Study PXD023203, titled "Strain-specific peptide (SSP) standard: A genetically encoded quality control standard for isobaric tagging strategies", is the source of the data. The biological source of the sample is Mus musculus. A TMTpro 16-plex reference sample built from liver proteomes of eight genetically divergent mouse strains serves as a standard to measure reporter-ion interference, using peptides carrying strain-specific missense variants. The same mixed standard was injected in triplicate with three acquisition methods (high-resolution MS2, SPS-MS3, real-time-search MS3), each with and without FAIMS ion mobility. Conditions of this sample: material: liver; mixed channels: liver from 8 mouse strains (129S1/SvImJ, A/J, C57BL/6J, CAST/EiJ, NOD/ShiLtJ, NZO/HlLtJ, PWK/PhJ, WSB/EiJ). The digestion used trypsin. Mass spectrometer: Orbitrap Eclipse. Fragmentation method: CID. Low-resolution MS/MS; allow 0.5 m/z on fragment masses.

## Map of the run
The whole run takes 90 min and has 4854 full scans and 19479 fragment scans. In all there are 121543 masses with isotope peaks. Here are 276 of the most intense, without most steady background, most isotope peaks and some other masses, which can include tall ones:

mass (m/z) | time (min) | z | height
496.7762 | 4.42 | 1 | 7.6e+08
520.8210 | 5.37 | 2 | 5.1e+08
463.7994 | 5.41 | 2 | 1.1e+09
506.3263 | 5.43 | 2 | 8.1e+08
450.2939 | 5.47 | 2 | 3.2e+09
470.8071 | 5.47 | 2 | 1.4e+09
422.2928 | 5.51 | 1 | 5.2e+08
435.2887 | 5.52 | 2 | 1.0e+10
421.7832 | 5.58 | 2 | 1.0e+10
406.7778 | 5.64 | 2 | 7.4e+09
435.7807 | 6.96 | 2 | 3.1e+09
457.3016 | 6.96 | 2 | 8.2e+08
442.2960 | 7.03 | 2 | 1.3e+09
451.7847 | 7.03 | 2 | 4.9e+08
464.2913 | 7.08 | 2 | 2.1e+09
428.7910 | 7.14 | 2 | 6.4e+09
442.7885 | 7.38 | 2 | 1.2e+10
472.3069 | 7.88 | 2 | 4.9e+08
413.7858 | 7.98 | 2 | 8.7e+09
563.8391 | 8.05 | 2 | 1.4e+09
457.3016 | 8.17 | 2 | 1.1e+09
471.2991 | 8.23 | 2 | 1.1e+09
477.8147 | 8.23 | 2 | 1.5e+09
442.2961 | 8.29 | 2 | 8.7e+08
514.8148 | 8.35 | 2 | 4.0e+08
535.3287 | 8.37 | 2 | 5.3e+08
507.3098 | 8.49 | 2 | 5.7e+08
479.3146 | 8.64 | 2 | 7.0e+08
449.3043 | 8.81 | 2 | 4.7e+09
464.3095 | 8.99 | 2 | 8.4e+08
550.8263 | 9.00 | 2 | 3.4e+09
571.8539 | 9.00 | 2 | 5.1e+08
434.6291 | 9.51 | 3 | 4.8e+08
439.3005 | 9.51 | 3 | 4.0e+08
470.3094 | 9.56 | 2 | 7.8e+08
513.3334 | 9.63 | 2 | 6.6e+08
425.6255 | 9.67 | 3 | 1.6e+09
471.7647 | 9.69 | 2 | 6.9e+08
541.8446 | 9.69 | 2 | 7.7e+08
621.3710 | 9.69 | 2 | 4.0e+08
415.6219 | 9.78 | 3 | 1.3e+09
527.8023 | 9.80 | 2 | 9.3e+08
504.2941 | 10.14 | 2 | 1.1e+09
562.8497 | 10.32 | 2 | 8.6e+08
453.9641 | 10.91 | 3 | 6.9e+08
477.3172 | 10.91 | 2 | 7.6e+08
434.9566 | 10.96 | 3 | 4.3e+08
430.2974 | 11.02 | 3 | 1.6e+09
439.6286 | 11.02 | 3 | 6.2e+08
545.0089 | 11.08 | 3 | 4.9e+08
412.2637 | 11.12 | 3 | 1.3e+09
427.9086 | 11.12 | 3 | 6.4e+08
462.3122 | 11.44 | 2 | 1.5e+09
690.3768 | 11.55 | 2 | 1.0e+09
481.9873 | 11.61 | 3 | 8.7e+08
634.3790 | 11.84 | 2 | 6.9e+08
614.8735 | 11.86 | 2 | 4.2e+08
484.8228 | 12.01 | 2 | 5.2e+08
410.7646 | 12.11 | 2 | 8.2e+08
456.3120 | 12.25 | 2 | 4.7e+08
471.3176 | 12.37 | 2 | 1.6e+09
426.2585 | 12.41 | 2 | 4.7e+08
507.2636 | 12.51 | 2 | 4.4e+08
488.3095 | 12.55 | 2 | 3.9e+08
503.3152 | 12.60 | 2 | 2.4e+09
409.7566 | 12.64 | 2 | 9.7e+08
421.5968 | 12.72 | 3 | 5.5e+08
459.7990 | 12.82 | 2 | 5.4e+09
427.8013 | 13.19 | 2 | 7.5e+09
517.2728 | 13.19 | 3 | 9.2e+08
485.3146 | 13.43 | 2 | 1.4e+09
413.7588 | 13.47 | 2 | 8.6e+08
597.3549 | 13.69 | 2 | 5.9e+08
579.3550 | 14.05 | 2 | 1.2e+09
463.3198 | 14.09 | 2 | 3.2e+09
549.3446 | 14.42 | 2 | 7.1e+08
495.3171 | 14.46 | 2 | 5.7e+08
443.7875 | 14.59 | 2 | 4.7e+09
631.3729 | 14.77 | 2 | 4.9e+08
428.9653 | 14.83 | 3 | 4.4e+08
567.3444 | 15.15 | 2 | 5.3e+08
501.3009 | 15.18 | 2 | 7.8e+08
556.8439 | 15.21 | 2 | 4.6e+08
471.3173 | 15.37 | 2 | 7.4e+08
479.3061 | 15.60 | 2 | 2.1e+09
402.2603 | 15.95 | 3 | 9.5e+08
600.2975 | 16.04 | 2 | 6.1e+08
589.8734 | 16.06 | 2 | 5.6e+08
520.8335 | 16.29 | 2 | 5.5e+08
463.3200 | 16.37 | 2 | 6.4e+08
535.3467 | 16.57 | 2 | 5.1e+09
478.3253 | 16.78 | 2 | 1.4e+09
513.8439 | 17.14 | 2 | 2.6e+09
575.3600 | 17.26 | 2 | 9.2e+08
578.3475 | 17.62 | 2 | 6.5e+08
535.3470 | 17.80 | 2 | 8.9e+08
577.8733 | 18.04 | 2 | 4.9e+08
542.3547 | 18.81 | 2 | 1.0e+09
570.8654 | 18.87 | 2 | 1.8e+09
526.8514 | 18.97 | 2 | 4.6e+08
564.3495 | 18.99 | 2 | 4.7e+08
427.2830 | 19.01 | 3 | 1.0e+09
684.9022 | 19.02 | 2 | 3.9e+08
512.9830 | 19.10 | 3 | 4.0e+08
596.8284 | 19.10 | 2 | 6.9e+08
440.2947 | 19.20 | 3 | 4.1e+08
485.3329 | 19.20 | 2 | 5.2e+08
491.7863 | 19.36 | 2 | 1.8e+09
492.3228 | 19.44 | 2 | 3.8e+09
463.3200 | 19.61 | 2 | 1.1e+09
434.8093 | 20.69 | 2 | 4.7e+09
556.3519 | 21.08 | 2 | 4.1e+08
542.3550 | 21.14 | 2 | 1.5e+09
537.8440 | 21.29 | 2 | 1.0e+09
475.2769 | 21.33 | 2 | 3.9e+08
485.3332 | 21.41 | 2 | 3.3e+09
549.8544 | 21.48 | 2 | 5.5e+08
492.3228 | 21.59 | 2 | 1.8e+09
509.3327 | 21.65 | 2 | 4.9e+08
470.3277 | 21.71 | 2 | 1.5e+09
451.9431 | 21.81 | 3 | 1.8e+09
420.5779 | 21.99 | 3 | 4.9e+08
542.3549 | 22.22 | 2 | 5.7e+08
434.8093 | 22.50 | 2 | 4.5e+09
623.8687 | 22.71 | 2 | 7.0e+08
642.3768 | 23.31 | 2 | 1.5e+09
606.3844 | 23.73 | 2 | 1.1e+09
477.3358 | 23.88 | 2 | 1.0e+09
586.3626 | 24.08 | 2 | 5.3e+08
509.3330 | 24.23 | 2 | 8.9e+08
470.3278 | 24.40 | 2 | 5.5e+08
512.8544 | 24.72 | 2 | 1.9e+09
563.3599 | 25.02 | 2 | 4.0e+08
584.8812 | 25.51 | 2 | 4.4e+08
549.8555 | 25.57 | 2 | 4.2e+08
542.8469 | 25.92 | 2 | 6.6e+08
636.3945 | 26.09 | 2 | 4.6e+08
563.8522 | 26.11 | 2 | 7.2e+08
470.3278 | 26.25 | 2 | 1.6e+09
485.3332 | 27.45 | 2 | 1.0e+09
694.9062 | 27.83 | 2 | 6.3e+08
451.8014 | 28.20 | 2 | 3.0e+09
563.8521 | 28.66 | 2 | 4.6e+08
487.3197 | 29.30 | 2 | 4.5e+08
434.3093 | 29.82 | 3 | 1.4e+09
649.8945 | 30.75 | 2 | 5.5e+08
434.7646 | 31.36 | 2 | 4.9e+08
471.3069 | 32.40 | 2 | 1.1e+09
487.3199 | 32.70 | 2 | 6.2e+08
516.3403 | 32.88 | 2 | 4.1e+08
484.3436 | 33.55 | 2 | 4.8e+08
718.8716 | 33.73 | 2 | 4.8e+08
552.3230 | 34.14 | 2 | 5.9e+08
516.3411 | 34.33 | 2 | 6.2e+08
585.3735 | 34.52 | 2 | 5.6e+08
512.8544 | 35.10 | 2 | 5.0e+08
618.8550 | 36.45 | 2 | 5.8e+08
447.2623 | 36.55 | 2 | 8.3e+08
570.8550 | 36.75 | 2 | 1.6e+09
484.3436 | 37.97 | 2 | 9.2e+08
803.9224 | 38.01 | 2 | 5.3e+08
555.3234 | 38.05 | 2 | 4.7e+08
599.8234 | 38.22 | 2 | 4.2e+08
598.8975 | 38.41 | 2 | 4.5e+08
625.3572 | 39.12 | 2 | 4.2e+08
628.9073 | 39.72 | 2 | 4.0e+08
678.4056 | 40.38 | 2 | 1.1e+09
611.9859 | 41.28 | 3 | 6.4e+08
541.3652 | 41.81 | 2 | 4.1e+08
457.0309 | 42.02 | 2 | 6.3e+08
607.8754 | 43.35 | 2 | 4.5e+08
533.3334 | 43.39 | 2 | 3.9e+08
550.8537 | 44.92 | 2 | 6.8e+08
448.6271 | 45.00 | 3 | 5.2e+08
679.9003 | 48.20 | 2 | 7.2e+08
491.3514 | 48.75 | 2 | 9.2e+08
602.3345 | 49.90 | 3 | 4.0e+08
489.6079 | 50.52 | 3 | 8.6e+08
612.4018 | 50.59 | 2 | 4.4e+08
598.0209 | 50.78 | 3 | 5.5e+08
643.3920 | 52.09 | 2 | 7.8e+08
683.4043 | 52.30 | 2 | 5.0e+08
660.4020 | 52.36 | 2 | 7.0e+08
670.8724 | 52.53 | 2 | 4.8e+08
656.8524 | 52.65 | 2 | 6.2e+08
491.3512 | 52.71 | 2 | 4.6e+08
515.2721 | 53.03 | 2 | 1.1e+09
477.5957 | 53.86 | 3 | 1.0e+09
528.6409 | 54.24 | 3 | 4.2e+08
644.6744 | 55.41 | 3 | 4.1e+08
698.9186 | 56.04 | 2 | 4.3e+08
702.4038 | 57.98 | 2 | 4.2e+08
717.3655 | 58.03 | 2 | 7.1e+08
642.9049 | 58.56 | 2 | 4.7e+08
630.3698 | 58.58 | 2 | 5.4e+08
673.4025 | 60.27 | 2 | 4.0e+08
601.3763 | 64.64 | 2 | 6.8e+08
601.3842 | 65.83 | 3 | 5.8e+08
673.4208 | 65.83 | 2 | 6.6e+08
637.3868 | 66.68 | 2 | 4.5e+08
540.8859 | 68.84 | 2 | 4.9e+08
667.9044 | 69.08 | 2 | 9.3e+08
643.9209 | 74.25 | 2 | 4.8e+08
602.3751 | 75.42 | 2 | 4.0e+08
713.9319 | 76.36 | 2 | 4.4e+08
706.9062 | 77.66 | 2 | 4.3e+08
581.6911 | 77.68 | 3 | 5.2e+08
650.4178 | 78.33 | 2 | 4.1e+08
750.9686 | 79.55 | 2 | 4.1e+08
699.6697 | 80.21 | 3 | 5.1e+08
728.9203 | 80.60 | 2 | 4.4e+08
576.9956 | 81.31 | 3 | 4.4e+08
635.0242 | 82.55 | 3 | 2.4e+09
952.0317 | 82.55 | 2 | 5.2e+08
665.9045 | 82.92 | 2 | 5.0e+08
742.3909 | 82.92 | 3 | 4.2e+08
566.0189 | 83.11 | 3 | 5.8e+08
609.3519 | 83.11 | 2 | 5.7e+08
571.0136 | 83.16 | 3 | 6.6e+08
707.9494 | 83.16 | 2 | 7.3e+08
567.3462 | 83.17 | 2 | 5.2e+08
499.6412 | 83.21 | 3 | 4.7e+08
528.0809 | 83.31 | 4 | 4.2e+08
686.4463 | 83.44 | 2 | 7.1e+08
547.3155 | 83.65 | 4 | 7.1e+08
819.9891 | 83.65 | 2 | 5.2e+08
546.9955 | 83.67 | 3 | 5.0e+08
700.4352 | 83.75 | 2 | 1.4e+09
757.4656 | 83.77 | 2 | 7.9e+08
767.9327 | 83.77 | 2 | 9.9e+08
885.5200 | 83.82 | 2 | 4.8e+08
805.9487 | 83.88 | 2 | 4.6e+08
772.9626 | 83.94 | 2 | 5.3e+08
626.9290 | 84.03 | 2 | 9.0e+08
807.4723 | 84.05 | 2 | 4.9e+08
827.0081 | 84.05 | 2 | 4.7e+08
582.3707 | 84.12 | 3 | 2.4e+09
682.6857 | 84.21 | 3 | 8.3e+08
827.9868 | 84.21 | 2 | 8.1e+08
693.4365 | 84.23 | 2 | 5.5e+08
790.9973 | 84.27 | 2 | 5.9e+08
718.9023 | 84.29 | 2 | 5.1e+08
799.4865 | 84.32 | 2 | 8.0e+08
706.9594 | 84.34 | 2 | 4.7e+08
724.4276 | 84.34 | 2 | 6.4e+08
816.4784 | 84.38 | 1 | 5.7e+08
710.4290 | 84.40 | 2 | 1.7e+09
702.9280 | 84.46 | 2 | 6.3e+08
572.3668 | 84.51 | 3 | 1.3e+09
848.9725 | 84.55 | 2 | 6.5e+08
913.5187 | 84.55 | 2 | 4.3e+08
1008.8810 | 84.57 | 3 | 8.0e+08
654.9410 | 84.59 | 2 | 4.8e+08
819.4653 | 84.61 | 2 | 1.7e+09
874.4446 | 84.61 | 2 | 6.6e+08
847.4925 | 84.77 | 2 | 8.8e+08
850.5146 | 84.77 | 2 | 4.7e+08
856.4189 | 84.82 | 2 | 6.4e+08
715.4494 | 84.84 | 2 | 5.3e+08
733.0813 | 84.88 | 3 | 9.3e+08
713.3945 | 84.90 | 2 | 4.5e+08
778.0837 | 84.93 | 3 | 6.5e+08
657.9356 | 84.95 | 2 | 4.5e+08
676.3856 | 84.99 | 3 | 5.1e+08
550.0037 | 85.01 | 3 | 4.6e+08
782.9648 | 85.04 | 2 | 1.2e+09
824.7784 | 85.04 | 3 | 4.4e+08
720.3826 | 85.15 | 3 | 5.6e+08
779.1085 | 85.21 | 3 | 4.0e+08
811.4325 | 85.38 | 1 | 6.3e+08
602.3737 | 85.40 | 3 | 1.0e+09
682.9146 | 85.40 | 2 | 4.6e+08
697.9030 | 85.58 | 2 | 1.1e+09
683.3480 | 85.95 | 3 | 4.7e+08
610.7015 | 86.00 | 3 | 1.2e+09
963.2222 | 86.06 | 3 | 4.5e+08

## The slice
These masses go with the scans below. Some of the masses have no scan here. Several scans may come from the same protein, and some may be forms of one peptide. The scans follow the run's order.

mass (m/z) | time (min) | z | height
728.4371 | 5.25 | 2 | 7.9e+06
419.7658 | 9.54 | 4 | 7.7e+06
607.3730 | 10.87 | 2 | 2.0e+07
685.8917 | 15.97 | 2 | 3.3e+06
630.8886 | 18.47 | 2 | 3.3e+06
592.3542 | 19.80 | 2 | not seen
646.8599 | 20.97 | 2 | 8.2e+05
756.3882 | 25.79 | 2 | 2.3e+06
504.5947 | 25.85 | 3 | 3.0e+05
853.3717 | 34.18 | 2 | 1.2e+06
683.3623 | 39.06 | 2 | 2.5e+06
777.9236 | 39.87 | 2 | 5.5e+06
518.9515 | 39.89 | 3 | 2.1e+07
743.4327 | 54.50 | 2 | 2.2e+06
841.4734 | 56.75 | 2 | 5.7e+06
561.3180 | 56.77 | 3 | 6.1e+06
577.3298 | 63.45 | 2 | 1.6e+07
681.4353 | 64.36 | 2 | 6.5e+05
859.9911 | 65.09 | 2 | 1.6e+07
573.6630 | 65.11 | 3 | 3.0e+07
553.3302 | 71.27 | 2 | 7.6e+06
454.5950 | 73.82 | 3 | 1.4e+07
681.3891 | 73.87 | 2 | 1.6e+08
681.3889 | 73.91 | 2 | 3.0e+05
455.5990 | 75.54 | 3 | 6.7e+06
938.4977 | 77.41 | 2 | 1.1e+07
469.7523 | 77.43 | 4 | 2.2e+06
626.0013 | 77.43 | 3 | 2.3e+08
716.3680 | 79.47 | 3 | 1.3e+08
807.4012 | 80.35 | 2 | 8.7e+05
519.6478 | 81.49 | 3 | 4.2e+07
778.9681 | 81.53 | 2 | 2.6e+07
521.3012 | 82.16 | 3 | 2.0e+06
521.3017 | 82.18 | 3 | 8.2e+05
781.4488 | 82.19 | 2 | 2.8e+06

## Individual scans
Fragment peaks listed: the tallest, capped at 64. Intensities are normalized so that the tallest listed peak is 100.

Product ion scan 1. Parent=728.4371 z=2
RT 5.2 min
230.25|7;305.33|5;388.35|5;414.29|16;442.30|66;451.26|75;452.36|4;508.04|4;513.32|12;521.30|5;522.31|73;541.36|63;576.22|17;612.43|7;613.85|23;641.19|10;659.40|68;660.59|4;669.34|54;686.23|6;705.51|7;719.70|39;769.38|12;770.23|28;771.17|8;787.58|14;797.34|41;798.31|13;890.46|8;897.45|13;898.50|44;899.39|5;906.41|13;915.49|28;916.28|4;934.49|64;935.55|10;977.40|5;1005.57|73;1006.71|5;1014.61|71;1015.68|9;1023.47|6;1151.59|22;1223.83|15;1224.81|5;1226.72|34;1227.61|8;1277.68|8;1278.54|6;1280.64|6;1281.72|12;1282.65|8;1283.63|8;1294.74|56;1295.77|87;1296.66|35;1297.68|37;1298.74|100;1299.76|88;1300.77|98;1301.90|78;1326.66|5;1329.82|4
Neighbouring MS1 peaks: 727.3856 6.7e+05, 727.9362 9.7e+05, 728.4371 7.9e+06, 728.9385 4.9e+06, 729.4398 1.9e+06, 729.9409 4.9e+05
Proposed peptide: (+304.21)-HVQQHAK(+304.21)
Match probability: 99%
Runners-up: nothing close
Protein: Catechol O-methyltransferase (Comt, O88587)
Peak identities: a1 414.29, b1 442.30, y1 451.26, y1 M+1 452.36, y6++ 508.04, a2 513.32, y2 522.31, b2 541.36, y3 659.40, y3 M+1 660.59, b3 669.34, prec-H2O++ 719.70, a4 or y4-H2O 769.38, y4 787.58, b4 797.34, b4 M+1 798.31, y5-H2O 897.45, y5 915.49, b5 934.49, b5 M+1 935.55, b6 1005.57, b6 M+1 1006.71, y6 1014.61, y6 M+1 1015.68

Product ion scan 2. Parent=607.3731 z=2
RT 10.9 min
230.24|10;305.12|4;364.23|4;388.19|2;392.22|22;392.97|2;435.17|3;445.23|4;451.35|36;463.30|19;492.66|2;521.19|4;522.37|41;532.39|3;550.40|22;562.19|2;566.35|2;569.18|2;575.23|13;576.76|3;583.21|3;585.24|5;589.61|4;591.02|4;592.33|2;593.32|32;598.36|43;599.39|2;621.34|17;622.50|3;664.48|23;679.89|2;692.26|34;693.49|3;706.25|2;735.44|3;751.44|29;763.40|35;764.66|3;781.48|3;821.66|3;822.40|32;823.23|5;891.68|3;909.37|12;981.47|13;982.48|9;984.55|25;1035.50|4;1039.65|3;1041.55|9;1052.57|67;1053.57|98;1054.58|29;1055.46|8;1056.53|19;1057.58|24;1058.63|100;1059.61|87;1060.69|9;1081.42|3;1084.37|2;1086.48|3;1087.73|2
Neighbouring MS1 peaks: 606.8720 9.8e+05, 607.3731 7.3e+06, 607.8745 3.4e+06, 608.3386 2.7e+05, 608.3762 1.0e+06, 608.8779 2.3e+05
Proposed peptide: (+304.21)-SASAAAK(+304.21)
Match probability: 99%
Runners-up: nothing close
Protein: Hydroxyacyl-coenzyme A dehydrogenase, mitochondrial (Hadh, Q61425) (or a close relative)
Peak identities: a1 364.23, b1 392.22, b2-H2O 445.23, y1 451.35, b2 463.30, y2 522.37, b3-H2O 532.39, b3 550.40, y3 593.32, prec-H2O++ 598.36, b4 621.34, b4 M+1 622.50, y4 664.48, b5 692.26, a6 735.44, y5 751.44, b6 763.40, y6 822.40, y6 M+1 823.23

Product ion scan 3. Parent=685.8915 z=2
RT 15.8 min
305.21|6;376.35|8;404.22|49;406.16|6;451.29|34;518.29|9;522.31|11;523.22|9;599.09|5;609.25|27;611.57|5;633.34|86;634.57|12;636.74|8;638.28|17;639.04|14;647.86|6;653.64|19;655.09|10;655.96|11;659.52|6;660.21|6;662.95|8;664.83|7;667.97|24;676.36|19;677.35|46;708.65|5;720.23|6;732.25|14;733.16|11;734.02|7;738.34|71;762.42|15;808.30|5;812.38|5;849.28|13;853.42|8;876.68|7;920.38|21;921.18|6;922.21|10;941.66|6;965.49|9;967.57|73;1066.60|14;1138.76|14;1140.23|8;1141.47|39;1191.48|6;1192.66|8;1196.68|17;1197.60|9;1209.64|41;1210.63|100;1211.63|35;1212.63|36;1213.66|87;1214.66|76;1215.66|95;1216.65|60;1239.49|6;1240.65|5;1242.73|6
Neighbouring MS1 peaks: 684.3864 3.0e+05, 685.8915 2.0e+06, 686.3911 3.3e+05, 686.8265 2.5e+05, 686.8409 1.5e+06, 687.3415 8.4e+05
Proposed peptide: (+304.21)-VNDESAK(+304.21)
Match probability: 99%
Runners-up: nothing close
Protein: Apolipoprotein B-100 (Apob, E9Q414)
Peak identities: a1 376.35, b1 404.22, y1 451.29, b2 518.29, y2 522.31, y3 609.25, b3 633.34, y4 738.34, b4 762.42, b5 849.28, y5 853.42, b6 920.38, y6 967.57

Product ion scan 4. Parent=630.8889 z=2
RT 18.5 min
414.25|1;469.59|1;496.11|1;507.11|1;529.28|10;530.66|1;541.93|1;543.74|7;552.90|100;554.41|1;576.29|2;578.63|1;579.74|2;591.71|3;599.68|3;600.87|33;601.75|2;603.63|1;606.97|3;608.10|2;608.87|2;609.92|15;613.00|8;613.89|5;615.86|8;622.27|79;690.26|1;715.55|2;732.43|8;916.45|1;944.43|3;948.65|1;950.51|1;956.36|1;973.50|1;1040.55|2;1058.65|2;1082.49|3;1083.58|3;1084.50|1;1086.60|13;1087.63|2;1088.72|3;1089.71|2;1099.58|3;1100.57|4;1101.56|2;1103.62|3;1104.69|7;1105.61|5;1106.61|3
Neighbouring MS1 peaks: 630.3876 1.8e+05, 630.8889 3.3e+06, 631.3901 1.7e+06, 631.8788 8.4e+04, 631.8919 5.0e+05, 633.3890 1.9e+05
Proposed peptide: (+304.21)-SALRPSGLR
Match probability: 99%
Runners-up: nothing close
Protein: Serine hydroxymethyltransferase, cytosolic (Shmt1, P50431)
Peak identities: y5 529.28, b3 576.29, prec-H2O++ 622.27, b4 732.43, a8 1058.65, b8 1086.60, b8 M+1 1087.63

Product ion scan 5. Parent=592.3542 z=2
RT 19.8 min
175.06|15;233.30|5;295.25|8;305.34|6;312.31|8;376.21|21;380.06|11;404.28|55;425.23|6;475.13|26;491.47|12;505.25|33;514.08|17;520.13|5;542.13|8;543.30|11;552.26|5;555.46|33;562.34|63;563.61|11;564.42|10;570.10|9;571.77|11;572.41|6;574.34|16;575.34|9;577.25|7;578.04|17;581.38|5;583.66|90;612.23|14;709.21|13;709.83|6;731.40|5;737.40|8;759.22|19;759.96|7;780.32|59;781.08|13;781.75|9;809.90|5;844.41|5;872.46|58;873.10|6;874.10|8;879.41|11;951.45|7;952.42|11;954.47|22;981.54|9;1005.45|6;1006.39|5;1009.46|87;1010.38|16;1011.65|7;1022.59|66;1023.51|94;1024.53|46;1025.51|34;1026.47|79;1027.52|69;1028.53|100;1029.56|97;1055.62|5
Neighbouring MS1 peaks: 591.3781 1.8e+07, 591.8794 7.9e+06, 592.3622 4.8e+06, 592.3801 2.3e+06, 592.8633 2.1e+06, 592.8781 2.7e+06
Proposed peptide: (+304.21)-VAHFIHR
Match probability: 99%
Runners-up: nothing close
Protein: Serine hydroxymethyltransferase, cytosolic (Shmt1, P50431)
Peak identities: y1 175.06, a1 376.21, b1 404.28, y3 425.23, b2 475.13, b6++ 505.25, prec-H2O++ 583.66, b3 612.23, y5 709.21, a4 731.40, b4 759.22, y6 780.32, a5 844.41, b5 872.46, a6 981.54, b6 1009.46, b6 M+1 1010.38

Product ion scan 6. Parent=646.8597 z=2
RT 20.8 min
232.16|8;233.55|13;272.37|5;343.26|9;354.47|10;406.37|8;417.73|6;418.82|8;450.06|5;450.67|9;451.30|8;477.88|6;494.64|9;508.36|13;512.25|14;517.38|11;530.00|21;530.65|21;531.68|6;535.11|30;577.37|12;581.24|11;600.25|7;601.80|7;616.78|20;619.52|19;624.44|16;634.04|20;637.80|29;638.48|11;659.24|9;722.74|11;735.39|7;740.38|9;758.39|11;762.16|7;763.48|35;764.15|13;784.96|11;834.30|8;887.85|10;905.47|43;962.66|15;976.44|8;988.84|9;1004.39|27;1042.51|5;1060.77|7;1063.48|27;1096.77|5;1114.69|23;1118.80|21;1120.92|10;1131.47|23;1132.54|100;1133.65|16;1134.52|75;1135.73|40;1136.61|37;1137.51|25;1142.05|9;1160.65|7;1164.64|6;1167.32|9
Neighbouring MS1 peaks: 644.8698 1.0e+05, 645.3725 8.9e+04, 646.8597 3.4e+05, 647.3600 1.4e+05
Proposed peptide: (+304.21)-TEVEAAVNR
Match probability: 99%
Runners-up: nothing close
Protein: Ferritin light chain 1 (Ftl1, P29391)
Peak identities: b1 406.37, b2-H2O 517.38, y5 530.00, b2 535.11, prec-H2O++ 637.80, y6 659.24, a4 735.39, y7-H2O 740.38, y7 758.39, b4 763.48, b5 834.30, b6 905.47, a7 976.44, b7 1004.39

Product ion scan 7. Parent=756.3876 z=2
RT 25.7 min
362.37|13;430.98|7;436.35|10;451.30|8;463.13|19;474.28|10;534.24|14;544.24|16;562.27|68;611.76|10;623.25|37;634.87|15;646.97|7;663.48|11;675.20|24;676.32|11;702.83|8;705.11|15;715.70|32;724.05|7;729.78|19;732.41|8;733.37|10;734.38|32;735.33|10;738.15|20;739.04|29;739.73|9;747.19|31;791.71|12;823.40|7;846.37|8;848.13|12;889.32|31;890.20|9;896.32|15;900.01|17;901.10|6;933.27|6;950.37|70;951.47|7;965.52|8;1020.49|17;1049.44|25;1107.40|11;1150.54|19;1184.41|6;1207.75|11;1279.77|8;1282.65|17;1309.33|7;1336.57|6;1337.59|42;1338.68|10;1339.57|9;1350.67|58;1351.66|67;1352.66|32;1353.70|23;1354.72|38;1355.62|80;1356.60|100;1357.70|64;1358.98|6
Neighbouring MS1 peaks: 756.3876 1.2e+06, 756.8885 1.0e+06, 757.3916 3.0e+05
Proposed peptide: (+304.21)-GTVPTEMSTER
Match probability: 99%
Runners-up: nothing close
Protein: Apolipoprotein B-100 (Apob, E9Q414)
Peak identities: b2 463.13, y4-H2O 474.28, a3 534.24, b3-H2O 544.24, b3 562.27, y5 623.25, a5 732.41, prec-H2O++ 747.19, b6 889.32, b6 M+1 890.20, y8-NH3 933.27, y8 950.37, y8 M+1 951.47, b7 1020.49, y9 1049.44, b8 1107.40, y10 1150.54, b10 1337.59, b10 M+1 1338.68

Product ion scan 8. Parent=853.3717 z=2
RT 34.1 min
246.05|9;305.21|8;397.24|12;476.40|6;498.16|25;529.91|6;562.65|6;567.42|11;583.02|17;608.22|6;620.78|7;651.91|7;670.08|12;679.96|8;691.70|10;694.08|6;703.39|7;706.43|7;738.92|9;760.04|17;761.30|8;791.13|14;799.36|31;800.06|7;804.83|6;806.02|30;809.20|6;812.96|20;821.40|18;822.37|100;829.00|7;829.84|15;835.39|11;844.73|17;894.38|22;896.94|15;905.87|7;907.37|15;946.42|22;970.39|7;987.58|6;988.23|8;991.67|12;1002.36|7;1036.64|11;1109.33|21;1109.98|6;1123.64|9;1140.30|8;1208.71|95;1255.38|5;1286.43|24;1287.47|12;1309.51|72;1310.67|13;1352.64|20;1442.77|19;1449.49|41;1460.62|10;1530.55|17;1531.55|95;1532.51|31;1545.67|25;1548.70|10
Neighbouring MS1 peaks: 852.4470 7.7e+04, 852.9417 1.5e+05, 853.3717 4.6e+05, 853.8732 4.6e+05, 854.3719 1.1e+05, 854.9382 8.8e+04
Proposed peptide: (+304.21)-DYSEM(+15.99)YVTC(+47.98)AR
Match probability: 90%
Runners-up: nothing close
Protein: Regucalcin (Rgn, Q64374)
Peak identities: y2 246.05, y3 397.24, y4 498.16, b2 583.02, b3 670.08, y6 760.04, b4 799.36, y7 907.37, b5 946.42, b6 1109.33, b7 1208.71, y10 1286.43, y10 M+1 1287.47, b8 1309.51, b8 M+1 1310.67, b9 1460.62, b10 1531.55, b10 M+1 1532.51

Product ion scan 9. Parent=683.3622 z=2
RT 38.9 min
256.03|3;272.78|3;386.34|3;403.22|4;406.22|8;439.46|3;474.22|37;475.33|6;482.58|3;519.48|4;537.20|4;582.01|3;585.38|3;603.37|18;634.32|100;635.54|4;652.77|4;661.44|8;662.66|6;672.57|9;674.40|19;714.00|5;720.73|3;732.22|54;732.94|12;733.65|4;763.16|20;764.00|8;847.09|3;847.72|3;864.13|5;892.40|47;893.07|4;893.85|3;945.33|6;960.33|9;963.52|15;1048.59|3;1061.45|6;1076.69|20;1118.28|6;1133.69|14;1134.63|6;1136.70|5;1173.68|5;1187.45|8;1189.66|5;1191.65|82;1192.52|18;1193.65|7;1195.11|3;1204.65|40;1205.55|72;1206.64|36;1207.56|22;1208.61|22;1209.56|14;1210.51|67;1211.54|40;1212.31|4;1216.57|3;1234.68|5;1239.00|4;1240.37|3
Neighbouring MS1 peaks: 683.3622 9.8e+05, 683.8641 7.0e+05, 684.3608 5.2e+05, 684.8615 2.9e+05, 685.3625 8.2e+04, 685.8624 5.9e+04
Proposed peptide: (+304.21)-TLDEEALDR
Match probability: 99%
Runners-up: nothing close
Protein: Sulfotransferase 1B1 (Sult1b1, Q9QWG7)
Peak identities: y3 403.22, b1 406.22, y4 474.22, y4 M+1 475.33, b2 519.48, y5-H2O 585.38, y5 603.37, b3 634.32, prec-H2O++ 674.40, y6 732.22, b4 763.16, b4 M+1 764.00, b5 892.40, b6-H2O 945.33, y8 960.33, b6 963.52, a7 1048.59, b7 1076.69, b8-H2O 1173.68, b8 1191.65, b8 M+1 1192.52

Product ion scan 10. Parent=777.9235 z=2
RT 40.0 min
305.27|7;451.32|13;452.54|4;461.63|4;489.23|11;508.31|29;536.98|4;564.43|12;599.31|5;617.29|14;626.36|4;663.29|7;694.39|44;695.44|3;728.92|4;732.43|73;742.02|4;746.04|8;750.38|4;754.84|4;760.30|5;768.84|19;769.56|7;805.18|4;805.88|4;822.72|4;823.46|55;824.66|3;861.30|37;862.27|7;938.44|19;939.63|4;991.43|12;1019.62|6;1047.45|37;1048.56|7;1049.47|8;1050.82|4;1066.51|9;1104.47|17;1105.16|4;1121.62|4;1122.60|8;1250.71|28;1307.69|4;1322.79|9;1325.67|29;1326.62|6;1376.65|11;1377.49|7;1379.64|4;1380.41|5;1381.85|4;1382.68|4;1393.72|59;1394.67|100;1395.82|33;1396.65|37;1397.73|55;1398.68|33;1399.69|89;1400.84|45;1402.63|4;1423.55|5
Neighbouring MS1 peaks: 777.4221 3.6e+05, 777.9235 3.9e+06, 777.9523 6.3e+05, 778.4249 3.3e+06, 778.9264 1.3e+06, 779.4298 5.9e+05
Proposed peptide: (+304.21)-PSQDEWGK(+304.21)
Match probability: 99%
Runners-up: nothing close
Protein: Ferritin light chain 1 (Ftl1, P29391)
Peak identities: y1 451.32, b2 489.23, y2 508.31, b3-H2O 599.31, b3 617.29, y3 694.39, y3 M+1 695.44, b4 732.43, prec-H2O++ 768.84, y4 823.46, b5 861.30, b5 M+1 862.27, y5 938.44, y5 M+1 939.63, b6 1047.45, y6-NH3 1049.47, y6 1066.51, b7 1104.47

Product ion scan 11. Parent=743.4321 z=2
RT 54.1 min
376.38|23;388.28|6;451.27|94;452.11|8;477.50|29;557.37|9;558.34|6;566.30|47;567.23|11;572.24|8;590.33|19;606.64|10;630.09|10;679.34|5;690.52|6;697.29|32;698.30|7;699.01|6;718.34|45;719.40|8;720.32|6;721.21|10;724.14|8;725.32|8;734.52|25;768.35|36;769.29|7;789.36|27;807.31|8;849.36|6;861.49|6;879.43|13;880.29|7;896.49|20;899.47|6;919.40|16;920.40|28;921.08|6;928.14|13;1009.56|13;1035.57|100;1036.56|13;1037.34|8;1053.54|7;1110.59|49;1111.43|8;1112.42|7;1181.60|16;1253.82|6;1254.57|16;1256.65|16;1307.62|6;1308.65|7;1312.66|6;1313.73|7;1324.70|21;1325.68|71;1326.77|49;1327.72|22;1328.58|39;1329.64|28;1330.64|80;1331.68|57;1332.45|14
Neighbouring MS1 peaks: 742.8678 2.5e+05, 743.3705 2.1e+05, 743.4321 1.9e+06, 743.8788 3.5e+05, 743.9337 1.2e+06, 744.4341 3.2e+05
Proposed peptide: (+304.21)-ATLQAMDK(+304.21)
Match probability: 99%
Runners-up: nothing close
Protein: Kynurenine--oxoglutarate transaminase 1 (Kyat1, Q8BTY1)
Peak identities: b1 376.38, y1 451.27, y1 M+1 452.11, b2 477.50, y2 566.30, y2 M+1 567.23, b3-H2O 572.24, b3 590.33, y3-H2O 679.34, y3 697.29, y3 M+1 698.30, b4 718.34, b4 M+1 719.40, prec-H2O++ 734.52, y4 768.35, y4 M+1 769.29, b5 789.36, y5-NH3 879.43, y5-NH3 M+1 880.29, y5 896.49, b6 920.40, y6 1009.56, b7 1035.57, b7 M+1 1036.56, y7 1110.59, y7 M+1 1111.43

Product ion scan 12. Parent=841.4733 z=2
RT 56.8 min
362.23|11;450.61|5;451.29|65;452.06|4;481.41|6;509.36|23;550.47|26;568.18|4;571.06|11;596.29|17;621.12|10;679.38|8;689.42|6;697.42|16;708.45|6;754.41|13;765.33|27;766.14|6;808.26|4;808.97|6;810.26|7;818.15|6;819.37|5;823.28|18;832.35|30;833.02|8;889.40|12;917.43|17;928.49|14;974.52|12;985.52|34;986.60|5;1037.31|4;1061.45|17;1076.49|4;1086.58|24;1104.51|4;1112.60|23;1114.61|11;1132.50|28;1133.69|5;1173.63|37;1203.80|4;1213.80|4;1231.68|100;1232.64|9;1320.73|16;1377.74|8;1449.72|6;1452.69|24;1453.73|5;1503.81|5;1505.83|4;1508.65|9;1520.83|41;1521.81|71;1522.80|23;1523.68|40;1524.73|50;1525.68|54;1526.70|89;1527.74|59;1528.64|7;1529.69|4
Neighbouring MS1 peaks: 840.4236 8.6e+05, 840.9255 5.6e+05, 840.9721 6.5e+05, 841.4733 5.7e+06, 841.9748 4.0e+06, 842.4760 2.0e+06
Proposed peptide: (+304.21)-GFSTGYGSAVK(+304.21)
Match probability: 99%
Runners-up: nothing close
Protein: Alcohol dehydrogenase 1 (Adh1, P00329)
Peak identities: b1 362.23, y1 451.29, a2 481.41, b2 509.36, y2 550.47, a3 568.18, b3 596.29, b4-H2O 679.38, b4 697.42, y4 708.45, b5 754.41, y5 765.33, y5 M+1 766.14, prec-H2O++ 832.35, a6 889.40, b6 917.43, y6 928.49, b7 974.52, y7 985.52, y7 M+1 986.60, b8 1061.45, y8 1086.58, a9 1104.51, b9-H2O 1114.61, b9 1132.50, b9 M+1 1133.69, y9 1173.63, b10 1231.68, b10 M+1 1232.64, y10 1320.73

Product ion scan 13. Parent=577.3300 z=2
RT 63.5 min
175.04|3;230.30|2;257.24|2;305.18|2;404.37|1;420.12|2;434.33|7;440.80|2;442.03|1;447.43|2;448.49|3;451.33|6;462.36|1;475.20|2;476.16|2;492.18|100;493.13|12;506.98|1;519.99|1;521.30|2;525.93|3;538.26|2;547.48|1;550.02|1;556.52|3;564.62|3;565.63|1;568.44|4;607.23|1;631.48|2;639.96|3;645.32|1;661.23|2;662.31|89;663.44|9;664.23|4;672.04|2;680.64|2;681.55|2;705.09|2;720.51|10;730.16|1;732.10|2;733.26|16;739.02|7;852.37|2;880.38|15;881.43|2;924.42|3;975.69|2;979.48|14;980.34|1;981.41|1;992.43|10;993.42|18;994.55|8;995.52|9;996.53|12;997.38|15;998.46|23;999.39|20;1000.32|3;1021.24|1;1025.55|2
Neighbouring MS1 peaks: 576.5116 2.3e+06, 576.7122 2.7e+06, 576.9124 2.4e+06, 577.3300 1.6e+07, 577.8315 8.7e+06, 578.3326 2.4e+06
Proposed peptide: (+304.21)-EIDAFVR
Match probability: 99%
Runners-up: nothing close
Protein: Choline dehydrogenase, mitochondrial (Chdh, Q8BJ64)
Peak identities: y1 175.04, y2-NH3 257.24, b1 434.33, y4-NH3 475.20, y4 492.18, y4 M+1 493.13, prec-H2O++ 568.44, b3 662.31, b3 M+1 663.44, y6 720.51, b4 733.26, b5 880.38, b5 M+1 881.43, b6 979.48, b6 M+1 980.34

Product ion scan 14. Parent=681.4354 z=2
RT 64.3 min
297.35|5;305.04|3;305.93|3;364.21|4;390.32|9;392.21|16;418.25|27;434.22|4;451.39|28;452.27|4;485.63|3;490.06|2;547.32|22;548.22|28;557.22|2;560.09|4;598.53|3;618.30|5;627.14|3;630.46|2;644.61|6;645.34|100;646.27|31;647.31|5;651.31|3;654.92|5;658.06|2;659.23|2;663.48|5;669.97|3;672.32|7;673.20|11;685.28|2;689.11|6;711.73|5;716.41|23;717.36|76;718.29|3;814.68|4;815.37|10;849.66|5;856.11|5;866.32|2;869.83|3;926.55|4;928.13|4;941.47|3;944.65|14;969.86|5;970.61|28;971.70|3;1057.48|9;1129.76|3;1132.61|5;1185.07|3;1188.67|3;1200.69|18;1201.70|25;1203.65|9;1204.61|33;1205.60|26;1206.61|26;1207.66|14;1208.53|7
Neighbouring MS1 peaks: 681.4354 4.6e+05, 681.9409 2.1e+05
Proposed peptide: (+304.21)-IEVAPPK(+304.21)
Match probability: 99%
Runners-up: nothing close
Protein: Alcohol dehydrogenase 1 (Adh1, P00329) (or a close relative)
Peak identities: a1 390.32, b1 418.25, y1-NH3 434.22, y1 451.39, y1 M+1 452.27, b2 547.32, y2 548.22, a3 618.30, y3 645.34, prec-NH3++ 673.20, y4 716.41, b4 717.36, b4 M+1 718.29, y5 815.37, y6-H2O 926.55, y6 944.65

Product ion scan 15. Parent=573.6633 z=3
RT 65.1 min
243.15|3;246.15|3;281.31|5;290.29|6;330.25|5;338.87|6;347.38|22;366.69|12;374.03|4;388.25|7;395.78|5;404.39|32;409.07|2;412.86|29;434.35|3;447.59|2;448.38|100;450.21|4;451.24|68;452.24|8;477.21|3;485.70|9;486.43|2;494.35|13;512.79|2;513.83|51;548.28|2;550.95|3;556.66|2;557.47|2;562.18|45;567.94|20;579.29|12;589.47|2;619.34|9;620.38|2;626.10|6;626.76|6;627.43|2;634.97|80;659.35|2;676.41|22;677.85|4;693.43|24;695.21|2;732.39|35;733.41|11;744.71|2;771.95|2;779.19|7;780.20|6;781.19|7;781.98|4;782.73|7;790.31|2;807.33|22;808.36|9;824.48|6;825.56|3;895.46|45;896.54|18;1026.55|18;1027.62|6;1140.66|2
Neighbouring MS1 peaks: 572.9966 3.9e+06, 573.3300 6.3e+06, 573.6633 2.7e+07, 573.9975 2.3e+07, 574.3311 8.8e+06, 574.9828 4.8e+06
Proposed peptide: (+304.21)-VSQLYMNQK(+304.21)
Match probability: 99%
Runners-up: nothing close
Protein: Glycogen phosphorylase, liver form (Pygl, Q9ET01)
Peak identities: y2++ 290.29, y3++ 347.38, b4++ 366.69, b1 or y4-NH3++ 404.39, y4++ 412.86, b5++ 448.38, y1 451.24, y1 M+1 452.24, y5-NH3++ or y5-H2O++ 485.70, y5++ 494.35, b6++ 513.83, y6++ 550.95, prec-H2O+++ 567.94, y2 579.29, b3 619.34, b3 M+1 620.38, b8++ 634.97, y3-NH3 676.41, y3 693.43, b4 732.39, b4 M+1 733.41, y4-NH3 807.33, y4-NH3 M+1 808.36, y4 824.48, y4 M+1 825.56, b5 895.46, b5 M+1 896.54, b6 1026.55, b6 M+1 1027.62, b7 1140.66

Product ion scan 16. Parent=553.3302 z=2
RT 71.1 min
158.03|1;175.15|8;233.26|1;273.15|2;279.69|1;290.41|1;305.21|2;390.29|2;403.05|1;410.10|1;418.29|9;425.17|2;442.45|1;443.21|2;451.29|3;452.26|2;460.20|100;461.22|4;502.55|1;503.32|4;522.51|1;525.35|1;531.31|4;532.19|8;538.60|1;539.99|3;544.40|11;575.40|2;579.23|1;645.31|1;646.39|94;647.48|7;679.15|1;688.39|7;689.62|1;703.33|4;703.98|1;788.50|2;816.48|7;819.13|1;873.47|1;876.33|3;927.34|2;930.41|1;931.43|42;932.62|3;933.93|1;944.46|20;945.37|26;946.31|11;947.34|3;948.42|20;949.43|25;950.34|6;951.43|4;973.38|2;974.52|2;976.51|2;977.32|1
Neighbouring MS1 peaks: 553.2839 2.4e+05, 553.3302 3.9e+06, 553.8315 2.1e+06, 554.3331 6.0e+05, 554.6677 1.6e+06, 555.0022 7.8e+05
Proposed peptide: (+304.21)-ILDGLDR
Match probability: 99%
Runners-up: nothing close
Protein: Aldo-keto reductase family 1 member C18 (Akr1c18, Q8K023)
Peak identities: y1 175.15, a1 390.29, b1 418.29, y4 460.20, y4 M+1 461.22, a2 503.32, b2 531.31, prec-H2O++ 544.40, b3 646.39, b3 M+1 647.48, y6 688.39, b4 703.33, b5 816.48, b6 931.43, b6 M+1 932.62

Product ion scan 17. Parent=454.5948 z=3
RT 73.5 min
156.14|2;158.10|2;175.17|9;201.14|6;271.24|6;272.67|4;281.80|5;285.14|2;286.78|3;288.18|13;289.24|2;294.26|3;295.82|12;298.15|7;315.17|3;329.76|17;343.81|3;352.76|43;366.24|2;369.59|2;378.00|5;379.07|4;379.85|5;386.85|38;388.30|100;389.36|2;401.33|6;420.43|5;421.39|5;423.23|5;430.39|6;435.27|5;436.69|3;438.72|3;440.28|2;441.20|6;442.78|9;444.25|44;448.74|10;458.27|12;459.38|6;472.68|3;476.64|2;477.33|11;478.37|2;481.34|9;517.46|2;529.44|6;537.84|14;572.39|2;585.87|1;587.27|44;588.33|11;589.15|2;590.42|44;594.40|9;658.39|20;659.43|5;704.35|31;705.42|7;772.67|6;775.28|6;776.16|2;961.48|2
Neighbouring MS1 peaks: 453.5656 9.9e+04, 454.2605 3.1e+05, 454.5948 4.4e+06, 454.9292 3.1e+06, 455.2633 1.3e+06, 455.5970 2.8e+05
Proposed peptide: (+304.21)-DGLNAEGLLR
Match probability: 99%
Runners-up: nothing close
Protein: Regucalcin (Rgn, Q64374)
Peak identities: y1 175.17, y3++ 201.14, y2-NH3 271.24, y2 288.18, y5++ 294.26, b3++ 295.82, y6++ 329.76, b4++ 352.76, y7++ 386.85, b5++ 388.30, y3 401.33, b1 420.43, y4-H2O 440.28, prec-H2O+++ 448.74, y4 458.27, b2 477.33, b2 M+1 478.37, b7++ 481.34, b8++ 537.84, b3-H2O 572.39, y5 587.27, y5 M+1 588.33, b3 590.42, b9++ 594.40, y6 658.39, y6 M+1 659.43, b4 704.35, b4 M+1 705.42, b5 775.28, b5 M+1 776.16, b7 961.48

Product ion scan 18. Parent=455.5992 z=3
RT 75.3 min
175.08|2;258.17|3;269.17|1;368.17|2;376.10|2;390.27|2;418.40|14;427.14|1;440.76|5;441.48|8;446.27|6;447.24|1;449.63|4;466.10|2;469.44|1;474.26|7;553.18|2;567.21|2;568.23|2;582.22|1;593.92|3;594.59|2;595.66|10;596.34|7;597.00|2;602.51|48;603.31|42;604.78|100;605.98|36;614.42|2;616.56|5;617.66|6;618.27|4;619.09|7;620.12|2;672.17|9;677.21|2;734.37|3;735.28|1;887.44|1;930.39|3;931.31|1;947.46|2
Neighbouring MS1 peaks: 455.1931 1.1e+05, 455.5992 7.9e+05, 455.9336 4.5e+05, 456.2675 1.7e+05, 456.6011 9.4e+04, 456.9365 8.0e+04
Proposed peptide: (+304.21)-IPVGPETLGR + a sodium ion in place of a proton (+21.982 Da) (site open)
Match probability: 40%
Runners-up: nothing close
Protein: ATP synthase F(1) complex catalytic subunit beta, mitochondrial (Atp5f1b, P56480), if the peptide is right
Peak identities: b1 418.40, y4 446.27, y4 M+1 447.24, prec-H2O+++ 449.63, y9++ 474.26, b9++ 595.66, y7-NH3 734.37, y7-NH3 M+1 735.28, y9 947.46

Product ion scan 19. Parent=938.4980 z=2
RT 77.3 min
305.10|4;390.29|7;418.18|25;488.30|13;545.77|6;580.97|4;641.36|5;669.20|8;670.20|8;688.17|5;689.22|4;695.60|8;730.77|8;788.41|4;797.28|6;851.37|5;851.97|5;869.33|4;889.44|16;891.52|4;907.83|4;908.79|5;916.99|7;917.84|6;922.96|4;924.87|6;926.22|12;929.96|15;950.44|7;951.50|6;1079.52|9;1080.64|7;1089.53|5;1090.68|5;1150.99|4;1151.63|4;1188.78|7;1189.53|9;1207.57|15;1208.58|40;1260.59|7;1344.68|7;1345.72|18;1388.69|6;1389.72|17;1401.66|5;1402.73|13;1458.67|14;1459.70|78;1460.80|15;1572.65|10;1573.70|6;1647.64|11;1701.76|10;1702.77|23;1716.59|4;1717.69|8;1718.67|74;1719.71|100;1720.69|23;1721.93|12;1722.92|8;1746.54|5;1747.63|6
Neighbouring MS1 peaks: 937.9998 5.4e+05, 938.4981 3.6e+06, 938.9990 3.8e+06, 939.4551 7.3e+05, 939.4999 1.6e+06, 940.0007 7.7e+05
Proposed peptide: (+304.21)-IGGHGAEYVAEALER
Match probability: 99%
Runners-up: nothing close
Protein: a variant or close relative of Hemoglobin subunit alpha (Hba, P01942)
Peak identities: a1 390.29, b1 418.18, y4 488.30, a4 641.36, b4 669.20, y6-H2O 670.20, y6 688.17, b6 797.28, b7 926.22, y8 950.44, y9 1079.52, y9 M+1 1080.64, b8 1089.53, b9 1188.78, y11-H2O 1189.53, y11 1207.57, y12 1344.68, b11 1388.69, y13 1401.66, y14 1458.67, b12 1459.70, b12 M+1 1460.80, b13 1572.65, b13 M+1 1573.70, b14 1701.76

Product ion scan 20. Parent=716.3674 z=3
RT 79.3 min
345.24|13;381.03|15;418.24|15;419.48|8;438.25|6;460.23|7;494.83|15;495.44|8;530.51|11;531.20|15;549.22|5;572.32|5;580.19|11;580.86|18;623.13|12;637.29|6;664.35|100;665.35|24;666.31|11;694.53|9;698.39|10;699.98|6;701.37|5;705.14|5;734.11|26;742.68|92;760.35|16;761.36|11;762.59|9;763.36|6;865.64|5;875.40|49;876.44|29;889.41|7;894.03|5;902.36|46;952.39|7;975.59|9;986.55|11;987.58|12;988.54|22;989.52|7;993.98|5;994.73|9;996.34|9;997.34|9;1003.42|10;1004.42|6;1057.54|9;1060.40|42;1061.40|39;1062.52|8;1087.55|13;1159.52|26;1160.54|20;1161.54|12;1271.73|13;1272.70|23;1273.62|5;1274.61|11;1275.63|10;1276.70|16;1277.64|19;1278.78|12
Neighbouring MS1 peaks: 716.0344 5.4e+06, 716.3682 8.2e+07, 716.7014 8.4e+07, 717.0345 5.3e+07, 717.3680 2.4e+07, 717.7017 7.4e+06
Proposed peptide: (+304.21)-IMDPNIVGNEHYDVAR
Match probability: 99%
Runners-up: nothing close
Protein: ATP synthase F(1) complex catalytic subunit beta, mitochondrial (Atp5f1b, P56480)
Peak identities: y3 345.24, b1 418.24, b5++ 438.25, y4 460.23, y9++ or b2-H2O 531.20, b2 549.22, y10++ 580.19, y11++ 637.29, b3 664.35, b3 M+1 665.35, b10++ 694.53, y13++ 742.68, y6 760.35, y15++ 865.64, b5 875.40, b5 M+1 876.44, y7 889.41, b13++ 902.36, b6 988.54, b6 M+1 989.52, y8 1003.42, y8 M+1 1004.42, y9 1060.40, b7 1087.55, y10 1159.52, y10 M+1 1160.54, y11 1272.70, y11 M+1 1273.62

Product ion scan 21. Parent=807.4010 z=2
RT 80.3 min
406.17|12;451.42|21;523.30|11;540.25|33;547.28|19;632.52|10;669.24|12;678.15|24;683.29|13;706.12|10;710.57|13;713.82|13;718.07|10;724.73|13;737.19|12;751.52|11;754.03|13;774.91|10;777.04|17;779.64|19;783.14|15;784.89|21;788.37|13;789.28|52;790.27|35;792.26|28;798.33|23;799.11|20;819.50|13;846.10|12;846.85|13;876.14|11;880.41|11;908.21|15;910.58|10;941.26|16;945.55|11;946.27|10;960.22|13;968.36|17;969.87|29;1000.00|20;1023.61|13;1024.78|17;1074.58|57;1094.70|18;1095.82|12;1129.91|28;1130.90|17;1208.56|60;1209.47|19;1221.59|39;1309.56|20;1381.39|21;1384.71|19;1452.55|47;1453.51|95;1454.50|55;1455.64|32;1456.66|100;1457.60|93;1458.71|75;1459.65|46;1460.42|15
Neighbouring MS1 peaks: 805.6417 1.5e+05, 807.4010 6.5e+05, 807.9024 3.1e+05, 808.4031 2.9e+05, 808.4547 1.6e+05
Proposed peptide: (+304.21)-TNYYVEFSMR
Match probability: 99%
Runners-up: nothing close
Protein: Histidine-rich glycoprotein (Hrg, Q9ESB3)
Peak identities: b1 406.17, y4-NH3 523.30, y4 540.25, y5 669.24, b3 683.29, prec-H2O++ 798.33, b5 945.55, b6 1074.58, y8 1094.70, y8 M+1 1095.82, y9 1208.56, y9 M+1 1209.47, b7 1221.59

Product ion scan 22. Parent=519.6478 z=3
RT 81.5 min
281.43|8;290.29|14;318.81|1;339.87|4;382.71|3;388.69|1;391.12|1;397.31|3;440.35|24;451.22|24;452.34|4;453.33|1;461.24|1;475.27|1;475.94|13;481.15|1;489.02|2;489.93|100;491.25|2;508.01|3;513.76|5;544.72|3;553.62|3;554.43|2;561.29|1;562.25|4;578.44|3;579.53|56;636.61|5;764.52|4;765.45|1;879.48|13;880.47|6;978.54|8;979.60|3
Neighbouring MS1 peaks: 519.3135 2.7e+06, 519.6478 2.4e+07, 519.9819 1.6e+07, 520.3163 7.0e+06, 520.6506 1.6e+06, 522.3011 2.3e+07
Proposed peptide: (+304.21)-ALFQDVQK(+304.21)
Match probability: 99%
Runners-up: nothing close
Protein: Ferritin light chain 1 (Ftl1, P29391)
Peak identities: y2++ 290.29, y3++ 339.87, b4++ 382.71, y4++ 397.31, b5++ 440.35, y1 451.22, y1 M+1 452.34, b6++ 489.93, prec-H2O+++ 513.76, b7-H2O++ 544.72, y2-NH3 562.25, y2 579.53, b3 636.61, b4 764.52, b4 M+1 765.45, b5 879.48, b5 M+1 880.47, b6 978.54, b6 M+1 979.60

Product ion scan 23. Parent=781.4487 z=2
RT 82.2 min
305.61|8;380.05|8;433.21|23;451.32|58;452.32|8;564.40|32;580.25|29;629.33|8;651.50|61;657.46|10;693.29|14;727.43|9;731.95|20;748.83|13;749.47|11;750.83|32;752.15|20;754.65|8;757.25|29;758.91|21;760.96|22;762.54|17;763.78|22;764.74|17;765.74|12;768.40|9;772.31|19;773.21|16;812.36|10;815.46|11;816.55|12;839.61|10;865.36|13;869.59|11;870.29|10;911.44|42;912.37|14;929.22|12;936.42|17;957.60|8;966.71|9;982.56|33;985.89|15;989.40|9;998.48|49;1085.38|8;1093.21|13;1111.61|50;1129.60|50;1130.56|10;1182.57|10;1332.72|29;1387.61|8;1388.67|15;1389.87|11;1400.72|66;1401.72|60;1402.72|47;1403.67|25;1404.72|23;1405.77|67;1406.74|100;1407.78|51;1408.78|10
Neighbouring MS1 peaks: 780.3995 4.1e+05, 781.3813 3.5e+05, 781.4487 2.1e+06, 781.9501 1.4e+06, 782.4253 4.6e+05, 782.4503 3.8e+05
Proposed peptide: (+304.21)-QFAMSELK(+304.21)
Match probability: 99%
Runners-up: nothing close
Protein: Cytochrome P450 4A10 (Cyp4a10, O88833)
Peak identities: b1 433.21, y1 451.32, y1 M+1 452.32, y2 564.40, b2 580.25, b3 651.50, y3 693.29, prec-H2O++ 772.31, y5 911.44, y5 M+1 912.37, y6 982.56, b6 998.48, b7 1111.61, y7 1129.60, y7 M+1 1130.56

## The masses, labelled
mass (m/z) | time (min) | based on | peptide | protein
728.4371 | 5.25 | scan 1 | (+304.21)-HVQQHAK(+304.21) | Comt
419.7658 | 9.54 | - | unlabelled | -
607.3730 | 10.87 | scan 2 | (+304.21)-SASAAAK(+304.21) | Hadh (or a close relative)
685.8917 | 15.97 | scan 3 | (+304.21)-VNDESAK(+304.21) | Apob
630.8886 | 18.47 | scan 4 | (+304.21)-SALRPSGLR | Shmt1
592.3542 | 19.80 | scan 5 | (+304.21)-VAHFIHR | Shmt1
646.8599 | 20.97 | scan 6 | (+304.21)-TEVEAAVNR | Ftl1
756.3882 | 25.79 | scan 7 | (+304.21)-GTVPTEMSTER | Apob
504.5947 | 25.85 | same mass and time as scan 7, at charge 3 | (+304.21)-GTVPTEMSTER | Apob
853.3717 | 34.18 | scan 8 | (+304.21)-DYSEM(+15.99)YVTC(+47.98)AR | Rgn
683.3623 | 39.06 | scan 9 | (+304.21)-TLDEEALDR | Sult1b1
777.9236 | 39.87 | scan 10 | (+304.21)-PSQDEWGK(+304.21) | Ftl1
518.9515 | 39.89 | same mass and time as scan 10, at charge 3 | (+304.21)-PSQDEWGK(+304.21) | Ftl1
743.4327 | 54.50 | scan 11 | (+304.21)-ATLQAMDK(+304.21) | Kyat1
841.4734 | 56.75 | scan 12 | (+304.21)-GFSTGYGSAVK(+304.21) | Adh1
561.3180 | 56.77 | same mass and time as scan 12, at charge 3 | (+304.21)-GFSTGYGSAVK(+304.21) | Adh1
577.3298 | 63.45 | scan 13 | (+304.21)-EIDAFVR | Chdh
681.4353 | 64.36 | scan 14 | (+304.21)-IEVAPPK(+304.21) | Adh1 (or a close relative)
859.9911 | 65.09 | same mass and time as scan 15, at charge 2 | (+304.21)-VSQLYMNQK(+304.21) | Pygl
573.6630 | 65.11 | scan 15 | (+304.21)-VSQLYMNQK(+304.21) | Pygl
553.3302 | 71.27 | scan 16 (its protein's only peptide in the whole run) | (+304.21)-ILDGLDR | Akr1c18 (rests on one peptide)
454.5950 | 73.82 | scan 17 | (+304.21)-DGLNAEGLLR | Rgn
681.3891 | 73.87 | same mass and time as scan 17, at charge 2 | (+304.21)-DGLNAEGLLR | Rgn
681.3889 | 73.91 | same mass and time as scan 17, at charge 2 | (+304.21)-DGLNAEGLLR | Rgn
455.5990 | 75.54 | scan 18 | (+304.21)-IPVGPETLGR + a sodium ion in place of a proton (+21.982 Da) (site open) (only a guess) | Atp5f1b, if the peptide is right
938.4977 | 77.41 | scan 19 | (+304.21)-IGGHGAEYVAEALER | a variant or close relative of Hba
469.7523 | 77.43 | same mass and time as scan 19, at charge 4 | (+304.21)-IGGHGAEYVAEALER | a variant or close relative of Hba
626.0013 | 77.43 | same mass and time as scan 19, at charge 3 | (+304.21)-IGGHGAEYVAEALER | a variant or close relative of Hba
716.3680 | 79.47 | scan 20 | (+304.21)-IMDPNIVGNEHYDVAR | Atp5f1b
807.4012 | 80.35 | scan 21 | (+304.21)-TNYYVEFSMR | Hrg
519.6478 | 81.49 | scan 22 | (+304.21)-ALFQDVQK(+304.21) | Ftl1
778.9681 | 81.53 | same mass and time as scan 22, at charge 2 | (+304.21)-ALFQDVQK(+304.21) | Ftl1
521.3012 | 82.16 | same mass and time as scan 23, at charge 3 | (+304.21)-QFAMSELK(+304.21) | Cyp4a10
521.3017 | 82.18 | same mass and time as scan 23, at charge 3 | (+304.21)-QFAMSELK(+304.21) | Cyp4a10
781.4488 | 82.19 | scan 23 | (+304.21)-QFAMSELK(+304.21) | Cyp4a10

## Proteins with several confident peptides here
- Scans 3 and 7: 2 peptides of Apolipoprotein B-100 (Apob, E9Q414). These scans cover residues 197-207 and 1079-1085 of its 4505 residues.
- Scans 4 and 5: 2 peptides of Serine hydroxymethyltransferase, cytosolic (Shmt1, P50431). These scans cover residues 388-396 and 415-421 of its 478 residues.
- Scans 6, 10 and 22: 3 peptides of Ferritin light chain 1 (Ftl1, P29391). These scans cover residues 11-19 and 77-92 of its 183 residues.
- Scans 8 and 17: 2 peptides of Regucalcin (Rgn, Q64374). These scans cover residues 254-274 of its 299 residues.
- Scans 12 and 14: 2 peptides of Alcohol dehydrogenase 1 (Adh1, P00329). These scans cover residues 27-33 and 176-186 of its 375 residues. 1 of the peptides could also come from a close relative.